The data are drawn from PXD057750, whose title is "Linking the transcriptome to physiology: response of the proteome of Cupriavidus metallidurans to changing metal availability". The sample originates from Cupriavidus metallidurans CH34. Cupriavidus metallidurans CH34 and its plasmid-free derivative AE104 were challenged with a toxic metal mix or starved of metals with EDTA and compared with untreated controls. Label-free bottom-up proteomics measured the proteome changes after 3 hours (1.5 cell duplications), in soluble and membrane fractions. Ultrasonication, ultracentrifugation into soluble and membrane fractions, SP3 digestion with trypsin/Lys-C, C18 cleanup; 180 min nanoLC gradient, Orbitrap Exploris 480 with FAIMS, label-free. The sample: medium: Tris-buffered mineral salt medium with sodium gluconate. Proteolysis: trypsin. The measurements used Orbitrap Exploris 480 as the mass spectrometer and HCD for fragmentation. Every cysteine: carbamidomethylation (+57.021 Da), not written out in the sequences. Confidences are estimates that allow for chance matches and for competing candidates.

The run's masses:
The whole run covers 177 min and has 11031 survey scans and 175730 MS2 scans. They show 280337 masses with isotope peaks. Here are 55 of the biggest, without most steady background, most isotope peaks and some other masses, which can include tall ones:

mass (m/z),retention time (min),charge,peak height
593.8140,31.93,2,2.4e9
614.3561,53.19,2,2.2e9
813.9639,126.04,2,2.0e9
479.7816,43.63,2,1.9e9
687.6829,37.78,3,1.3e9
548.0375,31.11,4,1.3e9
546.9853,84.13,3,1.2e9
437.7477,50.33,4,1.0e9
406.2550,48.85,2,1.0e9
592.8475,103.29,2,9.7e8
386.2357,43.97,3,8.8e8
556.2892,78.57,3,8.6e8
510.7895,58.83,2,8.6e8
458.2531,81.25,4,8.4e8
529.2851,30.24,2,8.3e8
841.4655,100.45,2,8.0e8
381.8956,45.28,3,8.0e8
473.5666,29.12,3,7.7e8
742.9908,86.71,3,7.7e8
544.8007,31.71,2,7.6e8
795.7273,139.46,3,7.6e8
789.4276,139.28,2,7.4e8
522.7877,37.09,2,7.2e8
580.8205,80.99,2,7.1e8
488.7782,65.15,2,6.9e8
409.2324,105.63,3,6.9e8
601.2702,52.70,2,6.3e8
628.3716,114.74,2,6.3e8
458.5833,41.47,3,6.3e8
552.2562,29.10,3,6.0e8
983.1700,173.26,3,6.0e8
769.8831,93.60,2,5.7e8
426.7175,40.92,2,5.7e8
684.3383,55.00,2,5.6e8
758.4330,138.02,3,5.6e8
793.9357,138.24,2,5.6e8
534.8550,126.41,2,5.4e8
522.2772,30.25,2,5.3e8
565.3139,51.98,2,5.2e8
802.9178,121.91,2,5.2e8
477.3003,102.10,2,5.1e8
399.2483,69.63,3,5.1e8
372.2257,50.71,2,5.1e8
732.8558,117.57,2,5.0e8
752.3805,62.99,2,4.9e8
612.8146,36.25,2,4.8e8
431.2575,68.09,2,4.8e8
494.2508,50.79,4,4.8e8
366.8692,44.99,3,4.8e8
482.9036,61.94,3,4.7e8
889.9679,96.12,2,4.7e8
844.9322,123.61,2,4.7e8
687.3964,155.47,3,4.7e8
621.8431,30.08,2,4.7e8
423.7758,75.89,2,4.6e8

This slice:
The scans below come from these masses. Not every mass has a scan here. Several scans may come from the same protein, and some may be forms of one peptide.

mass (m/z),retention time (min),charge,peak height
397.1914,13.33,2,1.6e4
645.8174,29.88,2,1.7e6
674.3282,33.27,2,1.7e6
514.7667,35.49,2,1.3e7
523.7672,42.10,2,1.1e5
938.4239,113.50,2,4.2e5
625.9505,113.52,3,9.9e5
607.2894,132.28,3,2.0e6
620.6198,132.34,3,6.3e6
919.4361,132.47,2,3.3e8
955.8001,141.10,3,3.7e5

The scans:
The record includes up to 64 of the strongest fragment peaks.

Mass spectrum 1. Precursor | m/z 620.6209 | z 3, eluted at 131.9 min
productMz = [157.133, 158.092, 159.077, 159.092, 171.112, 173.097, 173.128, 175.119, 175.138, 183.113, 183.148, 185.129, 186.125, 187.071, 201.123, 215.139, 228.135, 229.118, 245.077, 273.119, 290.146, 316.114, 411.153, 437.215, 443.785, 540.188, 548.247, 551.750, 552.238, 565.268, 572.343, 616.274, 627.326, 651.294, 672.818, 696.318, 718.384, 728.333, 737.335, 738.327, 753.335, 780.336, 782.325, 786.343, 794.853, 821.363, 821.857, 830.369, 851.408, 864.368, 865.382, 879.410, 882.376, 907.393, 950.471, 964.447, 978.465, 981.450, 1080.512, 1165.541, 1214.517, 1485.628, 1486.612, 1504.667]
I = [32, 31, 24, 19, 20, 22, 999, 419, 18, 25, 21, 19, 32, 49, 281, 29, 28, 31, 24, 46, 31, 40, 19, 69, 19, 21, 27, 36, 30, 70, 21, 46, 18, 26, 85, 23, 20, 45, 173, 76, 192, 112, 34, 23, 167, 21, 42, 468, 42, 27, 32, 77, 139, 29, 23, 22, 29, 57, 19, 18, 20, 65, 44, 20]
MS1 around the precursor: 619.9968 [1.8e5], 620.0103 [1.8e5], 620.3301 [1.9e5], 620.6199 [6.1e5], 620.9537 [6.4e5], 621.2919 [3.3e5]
Peak assignments:
y1 +R: 175.119
y2 +D: 290.146
y3 +F: 437.215
y4 +Q: 565.268
y5 +M: 696.318
y6 +G: 753.335
y7 +E: 882.376
y8 +V: 981.450
y9 +V: 1080.512
y10++ +E[Cation:Na]: 616.274
y11++ +L: 672.818
y12++ +E: 737.335
y13++ +D: 794.853
y14++ +A: 830.369
b2 +SL: 201.123
b7: 780.336
b8 +V: 879.410
b9 +V: 978.465
y1-NH3: 158.092
y2-NH3: 273.119
y4-NH3: 548.247
y7-H2O: 864.368
y10-NH3: 1214.517
y12-H2O++: 728.333
y13-NH3++: 786.343
y14-H2O++: 821.363
y14-NH3++: 821.857
b2-H2O: 183.113
a2: 173.128
a8: 851.408
internal LA-CO: 157.133
internal AD-CO: 159.077
internal LA: 185.129
internal AD: 187.071
internal VE: 229.118
internal DE: 245.077
internal ADE: 316.114
Best match: SLADELEVVEGMQFDR with a sodium ion in place of a proton (+21.982 Da); the site is not settled
Confidence: 0.90
Other candidates: none
From: Chaperonin GroEL (groEL, Q1LQS4)

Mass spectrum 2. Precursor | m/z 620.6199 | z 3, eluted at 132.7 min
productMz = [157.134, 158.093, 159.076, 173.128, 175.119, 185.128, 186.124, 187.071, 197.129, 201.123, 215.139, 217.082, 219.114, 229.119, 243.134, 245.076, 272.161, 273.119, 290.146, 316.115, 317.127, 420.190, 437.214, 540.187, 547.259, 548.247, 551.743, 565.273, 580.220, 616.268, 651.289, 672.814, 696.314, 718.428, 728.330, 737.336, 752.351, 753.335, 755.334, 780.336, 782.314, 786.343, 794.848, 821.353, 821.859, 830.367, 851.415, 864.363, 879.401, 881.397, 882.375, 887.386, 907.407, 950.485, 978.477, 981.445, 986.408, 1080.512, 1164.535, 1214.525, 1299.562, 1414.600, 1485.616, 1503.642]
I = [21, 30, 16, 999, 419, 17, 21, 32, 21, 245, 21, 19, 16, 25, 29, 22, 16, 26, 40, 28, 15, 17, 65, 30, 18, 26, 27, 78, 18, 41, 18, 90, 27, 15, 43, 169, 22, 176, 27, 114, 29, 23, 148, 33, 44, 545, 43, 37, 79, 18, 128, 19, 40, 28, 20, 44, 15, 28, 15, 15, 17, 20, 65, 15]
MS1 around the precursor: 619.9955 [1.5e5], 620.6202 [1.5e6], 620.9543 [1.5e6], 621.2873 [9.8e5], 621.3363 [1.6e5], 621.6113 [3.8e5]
The same precursor as scan 1. The peaks in common include scan 1's y7, y8, y9, y10++, y11++, y12++, y13++ and y14++.
Peak assignments:
y1 +R: 175.119
y2 +D: 290.146
y3 +F: 437.214
y3++: 219.114
y4 +Q: 565.273
y5 +M: 696.314
y6 +G: 753.335
y7 +E: 882.375
y8 +V: 981.445
y9 +V: 1080.512
y10++ +E[Cation:Na]: 616.268
y11++ +L: 672.814
y12++ +E: 737.336
y13++ +D: 794.848
y14++ +A: 830.367
b2 +SL: 201.123
b3 +A: 272.161
b7: 780.336
b8 +V: 879.401
b9 +V: 978.477
b11 +EG: 1164.535
y1-NH3: 158.093
y2-NH3: 273.119
y3-NH3: 420.190
y4-H2O: 547.259
y4-NH3: 548.247
y7-H2O: 864.363
y12-H2O++: 728.330
y13-NH3++: 786.343
y14-NH3++: 821.859
a2: 173.128
a8: 851.415
a9: 950.485
internal LA-CO: 157.134
internal AD-CO: 159.076
internal LA: 185.128
internal AD: 187.071
internal EL-CO: 215.139
internal DE-CO: 217.082
internal VE: 229.119
internal EL: 243.134
internal DE: 245.076
internal ADE: 316.115
internal GMQ: 317.127
Best match: SLADELEVVEGMQFDR with a sodium ion in place of a proton (+21.982 Da) (unlocalised)
Confidence: 0.90
Other candidates: none
From: Chaperonin GroEL (groEL, Q1LQS4)

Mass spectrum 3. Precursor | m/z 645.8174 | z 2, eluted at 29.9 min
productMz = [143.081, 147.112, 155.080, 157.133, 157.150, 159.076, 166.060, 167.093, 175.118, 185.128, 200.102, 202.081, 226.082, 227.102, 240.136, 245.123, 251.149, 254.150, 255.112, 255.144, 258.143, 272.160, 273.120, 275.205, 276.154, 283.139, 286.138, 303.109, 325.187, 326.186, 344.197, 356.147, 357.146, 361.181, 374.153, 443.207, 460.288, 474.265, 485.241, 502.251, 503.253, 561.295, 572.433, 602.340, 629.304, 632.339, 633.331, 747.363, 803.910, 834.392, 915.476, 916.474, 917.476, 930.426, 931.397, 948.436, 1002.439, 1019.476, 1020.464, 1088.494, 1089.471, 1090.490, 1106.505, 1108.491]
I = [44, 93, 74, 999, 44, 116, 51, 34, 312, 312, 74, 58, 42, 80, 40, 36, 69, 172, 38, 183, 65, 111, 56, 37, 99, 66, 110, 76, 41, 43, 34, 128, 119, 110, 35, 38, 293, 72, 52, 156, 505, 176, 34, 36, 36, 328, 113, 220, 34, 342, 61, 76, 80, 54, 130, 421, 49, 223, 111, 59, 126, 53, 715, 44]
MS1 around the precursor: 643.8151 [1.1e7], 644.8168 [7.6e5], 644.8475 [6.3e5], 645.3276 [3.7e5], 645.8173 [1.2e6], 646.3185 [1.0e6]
Peak assignments:
y1 +R: 175.118
y3 +GE: 361.181
y4 +I: 474.265
y5 +S: 561.295
y6 +A: 632.339
y7 +D: 747.363
y8 +S: 834.392
y9 +N: 948.436
y10 +A: 1019.476
y11 +S: 1106.505
b2 +AI: 185.128
b3 +S: 272.160
y9-H2O: 930.426
y10-NH3: 1002.439
y11-H2O: 1088.494
y11-NH3: 1089.471
b3-H2O: 254.150
b4-H2O: 325.187
a2: 157.133
internal SA: 159.076
internal NS: 202.081
internal SIG-H2O: 240.136
internal SIG: 258.143
internal SAN: 273.120
Best match: AISANSDASIGER
Confidence: 0.99
Other candidates: none
From: Chaperonin GroEL (groEL, Q1LQS4)

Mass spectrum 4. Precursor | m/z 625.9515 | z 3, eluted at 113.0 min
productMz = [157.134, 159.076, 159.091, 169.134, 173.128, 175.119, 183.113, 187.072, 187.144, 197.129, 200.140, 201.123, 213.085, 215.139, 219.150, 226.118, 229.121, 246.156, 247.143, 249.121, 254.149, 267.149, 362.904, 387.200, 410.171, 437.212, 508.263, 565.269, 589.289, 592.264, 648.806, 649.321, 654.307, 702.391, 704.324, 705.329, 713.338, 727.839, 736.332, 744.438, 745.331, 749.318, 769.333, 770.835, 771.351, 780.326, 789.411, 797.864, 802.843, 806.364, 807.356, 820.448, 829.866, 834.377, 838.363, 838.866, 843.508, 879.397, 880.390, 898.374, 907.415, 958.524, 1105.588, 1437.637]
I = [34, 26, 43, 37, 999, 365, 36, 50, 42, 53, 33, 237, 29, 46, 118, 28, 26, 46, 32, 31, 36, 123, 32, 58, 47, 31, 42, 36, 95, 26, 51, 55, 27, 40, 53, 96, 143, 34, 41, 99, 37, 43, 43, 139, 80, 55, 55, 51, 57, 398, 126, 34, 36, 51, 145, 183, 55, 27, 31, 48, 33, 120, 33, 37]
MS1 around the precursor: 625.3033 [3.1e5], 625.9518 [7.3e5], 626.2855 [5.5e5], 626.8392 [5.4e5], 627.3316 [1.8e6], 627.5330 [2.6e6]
Relative to scan 1, this peptide measures about 15.99 Da heavier. The peaks in common include that scan's b2, b7, b8, y1, y3 and y4. Moved by the same mass, divided by the ion's charge: that scan's y6 to 769.333, y7 to 898.374, y12++ to 745.331, y13++ to 802.843, y14++ to 838.363.
Peak assignments:
y1 +R: 175.119
y3 +FD: 437.212
y4 +Q: 565.269
y6 +GM[Oxidation]: 769.333
y7 +E: 898.374
y12++: 745.331
y13++ +D: 802.843
y14++ +A: 838.363
b2 +SL: 201.123
b7: 780.326
b8 +V: 879.397
y6-CH4SO: 705.329
y7-CH4SO: 834.377
y12-H2O++: 736.332
y14-CH4SO++: 806.364
b2-H2O: 183.113
b3-H2O: 254.149
a2: 173.128
internal AD-CO: 159.076
internal AD: 187.072
y14++ 13C: 838.866
Best match: SLADELEVVEGM[Oxidation]QFDR, carrying a sodium ion in place of a proton (+21.982 Da) at an undetermined site
Confidence: 0.90
Other candidates: none
From: Chaperonin GroEL (groEL, Q1LQS4)

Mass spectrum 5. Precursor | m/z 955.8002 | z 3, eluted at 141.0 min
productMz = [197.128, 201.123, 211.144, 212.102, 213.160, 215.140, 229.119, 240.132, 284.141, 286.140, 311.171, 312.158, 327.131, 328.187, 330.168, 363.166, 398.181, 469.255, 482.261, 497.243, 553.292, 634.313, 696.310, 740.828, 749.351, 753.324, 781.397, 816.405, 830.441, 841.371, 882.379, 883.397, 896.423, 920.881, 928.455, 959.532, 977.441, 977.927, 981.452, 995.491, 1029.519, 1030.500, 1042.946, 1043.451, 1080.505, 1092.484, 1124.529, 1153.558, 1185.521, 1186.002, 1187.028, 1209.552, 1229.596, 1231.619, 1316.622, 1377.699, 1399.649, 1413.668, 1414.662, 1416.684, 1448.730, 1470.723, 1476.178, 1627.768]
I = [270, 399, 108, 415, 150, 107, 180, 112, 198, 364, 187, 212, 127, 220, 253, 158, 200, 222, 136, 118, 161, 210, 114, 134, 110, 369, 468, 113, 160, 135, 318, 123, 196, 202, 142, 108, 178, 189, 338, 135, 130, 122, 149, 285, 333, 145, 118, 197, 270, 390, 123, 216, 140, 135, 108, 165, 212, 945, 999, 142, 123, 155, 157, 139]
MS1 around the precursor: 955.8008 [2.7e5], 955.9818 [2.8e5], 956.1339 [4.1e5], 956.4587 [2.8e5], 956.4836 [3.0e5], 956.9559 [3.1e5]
Relative to scan 1, the neutral mass is about 1005.54 Da heavier. Shared peaks include scan 1's y5, y6, y7, y8 and y9.
Peak assignments:
y5: 696.310
y6 +G: 753.324
y7 +E: 882.379
y8 +V: 981.452
y9 +V: 1080.505
y10 +E: 1209.552
b3 +EGV: 286.140
b5-H2O: 482.261
Best match: EGVITVEDGKSLADELEVVEGMQFDR
Confidence: 0.90
Other candidates: none
From: Chaperonin GroEL (groEL, Q1LQS4)

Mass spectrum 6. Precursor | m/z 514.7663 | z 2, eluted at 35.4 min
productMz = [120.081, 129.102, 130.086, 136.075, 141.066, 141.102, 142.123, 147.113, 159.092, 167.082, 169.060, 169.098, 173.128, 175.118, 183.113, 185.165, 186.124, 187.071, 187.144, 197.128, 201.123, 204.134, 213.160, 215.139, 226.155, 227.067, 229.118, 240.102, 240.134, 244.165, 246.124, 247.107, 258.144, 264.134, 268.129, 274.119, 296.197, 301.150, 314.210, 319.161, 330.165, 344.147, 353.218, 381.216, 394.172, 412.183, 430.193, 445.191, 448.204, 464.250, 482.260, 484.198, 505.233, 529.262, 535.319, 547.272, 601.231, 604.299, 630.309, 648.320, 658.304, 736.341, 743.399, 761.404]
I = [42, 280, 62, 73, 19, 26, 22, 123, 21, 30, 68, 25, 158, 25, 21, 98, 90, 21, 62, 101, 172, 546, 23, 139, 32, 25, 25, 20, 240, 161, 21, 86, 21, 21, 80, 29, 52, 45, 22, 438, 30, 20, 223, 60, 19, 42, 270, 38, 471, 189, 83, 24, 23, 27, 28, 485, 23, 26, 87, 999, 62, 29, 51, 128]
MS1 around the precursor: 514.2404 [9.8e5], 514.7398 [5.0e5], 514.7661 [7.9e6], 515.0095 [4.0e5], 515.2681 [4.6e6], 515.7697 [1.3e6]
Peak assignments:
y1 +K: 147.113
y2 +G: 204.134
y3 +D: 319.161
y4 +E: 448.204
y5 +V: 547.272
y6 +T: 648.320
y7 +I: 761.404
b2 +[Glu->pyro-Glu]-EG: 169.060
b3 +V: 268.129
b4 +I: 381.216
b5 +T: 482.260
y1-H2O: 129.102
y1-NH3: 130.086
y2-H2O: 186.124
y3-H2O: 301.150
y4-H2O: 430.193
y5-H2O: 529.262
y6-H2O: 630.309
y7-H2O: 743.399
b5-H2O: 464.250
a2: 141.066
a3: 240.134
a4: 353.218
internal TV-CO: 173.128
internal TV-H2O: 183.113
internal VI-CO: 185.165
internal IT-CO: 187.144
internal IT-H2O: 197.128
internal TV: 201.123
internal VI: 213.160
internal IT: 215.139
internal VE: 229.118
internal VIT-H2O: 296.197
internal VIT: 314.210
internal TVE: 330.165
internal VED: 344.147
internal TVED: 445.191
Best match: [Glu->pyro-Glu]-EGVITVEDGK
Confidence: 0.75
Other candidates: none
From: Chaperonin GroEL (groEL, Q1LQS4), if the peptide is right

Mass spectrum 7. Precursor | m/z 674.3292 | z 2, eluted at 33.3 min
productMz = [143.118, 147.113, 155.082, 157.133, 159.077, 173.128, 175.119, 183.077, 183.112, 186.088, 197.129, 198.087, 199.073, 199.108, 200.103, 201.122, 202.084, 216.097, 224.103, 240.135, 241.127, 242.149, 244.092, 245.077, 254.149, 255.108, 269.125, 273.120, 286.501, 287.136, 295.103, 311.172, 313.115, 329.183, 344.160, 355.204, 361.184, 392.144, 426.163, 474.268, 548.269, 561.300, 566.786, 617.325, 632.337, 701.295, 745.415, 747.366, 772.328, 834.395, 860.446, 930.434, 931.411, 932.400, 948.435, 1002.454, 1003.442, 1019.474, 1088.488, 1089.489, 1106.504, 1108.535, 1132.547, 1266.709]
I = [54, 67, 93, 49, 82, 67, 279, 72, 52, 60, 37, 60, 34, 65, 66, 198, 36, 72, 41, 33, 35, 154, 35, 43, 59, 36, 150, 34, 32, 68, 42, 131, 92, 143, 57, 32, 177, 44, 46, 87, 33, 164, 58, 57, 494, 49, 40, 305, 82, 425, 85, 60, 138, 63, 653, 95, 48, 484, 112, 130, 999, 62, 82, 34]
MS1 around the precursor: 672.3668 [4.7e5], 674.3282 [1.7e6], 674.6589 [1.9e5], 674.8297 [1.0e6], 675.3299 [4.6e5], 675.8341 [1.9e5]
Relative to scan 3, this peptide measures about 57.02 Da heavier. Recurring here: that scan's y4, y5, y6, y7, y8, y9, y10 and y11. Moved by the same mass: that scan's b2 to 242.149 (b3 here), b3 to 329.183 (b4 here).
Peak assignments:
y1 +R: 175.119
y3 +GE: 361.184
y4 +I: 474.268
y5 +S: 561.300
y6 +A: 632.337
y7 +D: 747.366
y8 +S: 834.395
y9 +N: 948.435
y10 +A: 1019.474
y11 +S: 1106.504
b3 +GAI: 242.149
b4 +S: 329.183
y2-NH3: 287.136
y3-NH3: 344.160
y9-H2O: 930.434
y9-NH3: 931.411
y10-NH3: 1002.454
y11-H2O: 1088.488
y11-NH3: 1089.489
b4-H2O: 311.172
internal SA: 159.077
internal IS-CO: 173.128
internal IS-H2O: 183.112
internal AN: 186.088
internal IS: 201.122
internal NS: 202.084
internal SAN-H2O: 255.108
internal SAN: 273.120
Best match: GAISANSDASIGER
Confidence: 0.99
Other candidates: none
From: Chaperonin GroEL (groEL, Q1LQS4)

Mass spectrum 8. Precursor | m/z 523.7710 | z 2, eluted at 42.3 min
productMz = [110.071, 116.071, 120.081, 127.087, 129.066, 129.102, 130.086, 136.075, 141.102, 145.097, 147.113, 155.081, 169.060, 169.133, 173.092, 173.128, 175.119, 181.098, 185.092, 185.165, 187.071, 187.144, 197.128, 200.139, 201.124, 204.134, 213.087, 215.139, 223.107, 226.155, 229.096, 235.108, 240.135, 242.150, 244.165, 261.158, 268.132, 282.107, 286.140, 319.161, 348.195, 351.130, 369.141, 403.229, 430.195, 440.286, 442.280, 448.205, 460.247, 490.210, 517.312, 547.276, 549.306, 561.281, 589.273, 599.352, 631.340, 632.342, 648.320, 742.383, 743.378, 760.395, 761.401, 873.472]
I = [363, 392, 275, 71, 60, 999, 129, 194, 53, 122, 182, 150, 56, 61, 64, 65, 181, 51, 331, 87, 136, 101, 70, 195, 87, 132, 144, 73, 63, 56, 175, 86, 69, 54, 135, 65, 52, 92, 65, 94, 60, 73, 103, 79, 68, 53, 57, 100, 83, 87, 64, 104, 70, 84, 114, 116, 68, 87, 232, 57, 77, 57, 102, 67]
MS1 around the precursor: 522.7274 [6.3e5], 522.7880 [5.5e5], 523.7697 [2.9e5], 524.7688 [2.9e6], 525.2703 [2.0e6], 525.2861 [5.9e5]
Peak assignments:
y1 +K: 147.113
y2 +G: 204.134
y3 +D: 319.161
y4 +E: 448.205
y5 +V: 547.276
y6 +T: 648.320
y7 +I: 761.401
b2 +EG: 187.071
b3 +V: 286.140
y1-H2O: 129.102
y1-NH3: 130.086
y4-H2O: 430.195
b2-H2O: 169.060
b3-H2O: 268.132
Best match: EGVITVEDGK
Confidence: 0.99
Other candidates: none
From: Chaperonin GroEL (groEL, Q1LQS4)

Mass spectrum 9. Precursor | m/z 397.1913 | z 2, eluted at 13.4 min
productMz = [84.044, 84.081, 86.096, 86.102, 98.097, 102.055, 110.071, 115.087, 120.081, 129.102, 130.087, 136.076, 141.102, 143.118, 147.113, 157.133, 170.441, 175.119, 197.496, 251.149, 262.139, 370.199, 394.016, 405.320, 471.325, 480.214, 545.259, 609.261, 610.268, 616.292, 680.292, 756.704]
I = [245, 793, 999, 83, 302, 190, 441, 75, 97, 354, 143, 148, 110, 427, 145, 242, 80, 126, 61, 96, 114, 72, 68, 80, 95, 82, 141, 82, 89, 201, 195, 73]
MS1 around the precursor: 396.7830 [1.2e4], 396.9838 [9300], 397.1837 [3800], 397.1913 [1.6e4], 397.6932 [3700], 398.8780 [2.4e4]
Peak assignments:
y1 +K: 147.113
y2 +D: 262.139
y4 +AM[Oxidation]: 480.214
y5 +E: 609.261
y6 +A: 680.292
y1-H2O: 129.102
y1-NH3: 130.087
y5-CH4SO: 545.259
y6-CH4SO: 616.292
a2: 157.133
immonium E-H2O: 84.044
immonium K-NH3: 84.081
immonium L/I: 86.096
immonium E: 102.055
Best match: IAEAM[Oxidation]DK
Confidence: 0.99
Other candidates: none
From: Chaperonin GroEL (groEL, Q1LQS4)

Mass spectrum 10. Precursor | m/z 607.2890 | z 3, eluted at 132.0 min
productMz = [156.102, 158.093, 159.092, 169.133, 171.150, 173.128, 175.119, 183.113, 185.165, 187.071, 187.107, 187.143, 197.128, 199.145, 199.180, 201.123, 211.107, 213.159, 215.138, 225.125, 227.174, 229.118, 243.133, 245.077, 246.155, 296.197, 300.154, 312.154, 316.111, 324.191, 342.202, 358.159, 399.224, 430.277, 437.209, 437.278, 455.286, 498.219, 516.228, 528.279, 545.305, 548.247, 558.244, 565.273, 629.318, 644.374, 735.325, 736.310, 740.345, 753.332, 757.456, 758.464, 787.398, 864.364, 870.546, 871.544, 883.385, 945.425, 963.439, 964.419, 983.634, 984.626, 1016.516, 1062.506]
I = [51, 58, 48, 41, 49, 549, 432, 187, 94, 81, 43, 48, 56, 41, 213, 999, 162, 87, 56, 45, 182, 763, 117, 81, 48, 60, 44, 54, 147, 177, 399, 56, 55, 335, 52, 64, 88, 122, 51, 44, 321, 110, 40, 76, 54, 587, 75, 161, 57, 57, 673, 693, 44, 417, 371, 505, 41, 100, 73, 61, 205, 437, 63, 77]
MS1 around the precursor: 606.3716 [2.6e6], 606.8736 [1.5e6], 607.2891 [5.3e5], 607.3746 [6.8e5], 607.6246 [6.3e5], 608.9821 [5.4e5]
Against scan 2, the neutral mass is about 39.99 Da lighter. The peaks in common include that scan's b2, y1, y3, y4 and y6.
Peak assignments:
y1 +R: 175.119
y3 +FD: 437.209
y4 +Q: 565.273
y6 +GM: 753.332
y7 +E[Dehydrated]: 864.364
y8 +V: 963.439
y9 +V: 1062.506
b2 +SL: 201.123
b5 +ADE: 516.228
b6 +L: 629.318
y1-NH3: 158.093
y4-NH3: 548.247
y6-H2O: 735.325
y6-NH3: 736.310
y8-H2O: 945.425
b2-H2O: 183.113
b5-H2O: 498.219
b7-H2O: 740.345
a2: 173.128
internal LAD: 300.154
internal ADE: 316.111
internal LEV-H2O: 324.191
internal LEV: 342.202
internal DEL: 358.159
Best match: SLADELEVVE[Dehydrated]GMQFDR
Confidence: 0.90
Other candidates: none
From: Chaperonin GroEL (groEL, Q1LQS4)

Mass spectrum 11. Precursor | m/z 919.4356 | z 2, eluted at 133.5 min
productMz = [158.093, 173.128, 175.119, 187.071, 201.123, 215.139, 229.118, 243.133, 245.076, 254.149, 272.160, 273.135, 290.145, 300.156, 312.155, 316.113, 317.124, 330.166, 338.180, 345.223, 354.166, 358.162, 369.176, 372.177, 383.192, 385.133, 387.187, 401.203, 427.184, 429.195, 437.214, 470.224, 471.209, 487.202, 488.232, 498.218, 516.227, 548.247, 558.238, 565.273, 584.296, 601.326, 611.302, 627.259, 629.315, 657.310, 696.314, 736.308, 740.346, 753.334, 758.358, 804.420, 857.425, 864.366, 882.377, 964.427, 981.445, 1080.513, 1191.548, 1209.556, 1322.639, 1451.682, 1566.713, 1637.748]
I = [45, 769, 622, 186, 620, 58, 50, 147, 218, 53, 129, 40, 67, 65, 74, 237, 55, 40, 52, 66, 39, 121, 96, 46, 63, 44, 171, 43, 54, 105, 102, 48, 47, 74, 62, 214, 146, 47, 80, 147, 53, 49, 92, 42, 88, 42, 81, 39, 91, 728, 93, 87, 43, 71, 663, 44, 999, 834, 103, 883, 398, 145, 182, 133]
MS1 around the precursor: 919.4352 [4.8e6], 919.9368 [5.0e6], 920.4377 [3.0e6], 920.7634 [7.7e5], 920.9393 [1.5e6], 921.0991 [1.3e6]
Compared with scan 10, this peptide measures about 18.01 Da heavier. The peaks in common include scan 10's b2, b5, b6, y1, y3, y4 and y6. Shifted by that mass: scan 10's y7 to 882.377, y8 to 981.445, y9 to 1080.513.
Peak assignments:
y1 +R: 175.119
y2 +D: 290.145
y3 +F: 437.214
y4 +Q: 565.273
y5 +M: 696.314
y6 +G: 753.334
y7 +E: 882.377
y8 +V: 981.445
y9 +V: 1080.513
y10 +E: 1209.556
y11 +L: 1322.639
y12 +E: 1451.682
y13 +D: 1566.713
y14 +A: 1637.748
b2 +SL: 201.123
b3 +A: 272.160
b4 +D: 387.187
b5 +E: 516.227
b6 +L: 629.315
b7 +E: 758.358
b8 +V: 857.425
y1-NH3: 158.093
y4-NH3: 548.247
y6-NH3: 736.308
y7-H2O: 864.366
y8-NH3: 964.427
y10-H2O: 1191.548
b3-H2O: 254.149
b4-H2O: 369.176
b5-H2O: 498.218
b6-H2O: 611.302
b7-H2O: 740.346
a2: 173.128
a5: 488.232
internal AD: 187.071
internal EL-CO: 215.139
internal EV: 229.118
internal EL: 243.133
internal DE: 245.076
internal LAD: 300.156
internal ADE: 316.113
internal ELE-H2O: 354.166
internal DEL: 358.162
internal ELE: 372.177
internal LADE: 429.195
internal DELE: 487.202
Best match: SLADELEVVEGMQFDR
Confidence: 0.99
Other candidates: none
From: Chaperonin GroEL (groEL, Q1LQS4)

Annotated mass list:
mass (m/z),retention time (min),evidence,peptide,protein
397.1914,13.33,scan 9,IAEAM[Oxidation]DK,groEL
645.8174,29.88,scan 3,AISANSDASIGER,groEL
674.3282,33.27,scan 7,GAISANSDASIGER,groEL
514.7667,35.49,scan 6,[Glu->pyro-Glu]-EGVITVEDGK (uncertain),"groEL, if the peptide is right"
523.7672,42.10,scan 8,EGVITVEDGK,groEL
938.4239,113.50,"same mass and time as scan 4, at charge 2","SLADELEVVEGM[Oxidation]QFDR, carrying a sodium ion in place of a proton (+21.982 Da) at an undetermined site",groEL
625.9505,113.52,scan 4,SLADELEVVEGM[Oxidation]QFDR with a sodium ion in place of a proton (+21.982 Da) (unlocalised),groEL
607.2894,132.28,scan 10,SLADELEVVE[Dehydrated]GMQFDR,groEL
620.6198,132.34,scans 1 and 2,"SLADELEVVEGMQFDR, carrying a sodium ion in place of a proton (+21.982 Da) at an undetermined site",groEL
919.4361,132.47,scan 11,SLADELEVVEGMQFDR,groEL
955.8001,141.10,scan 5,EGVITVEDGKSLADELEVVEGMQFDR,groEL

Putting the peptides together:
- Scans 1, 2, 3, 4, 5, 7, 8, 9, 10 and 11: 6 peptides of Chaperonin GroEL (groEL, Q1LQS4). These scans cover residues 148-168 and 172-197 of its 547 residues. Scan 6 may belong here too.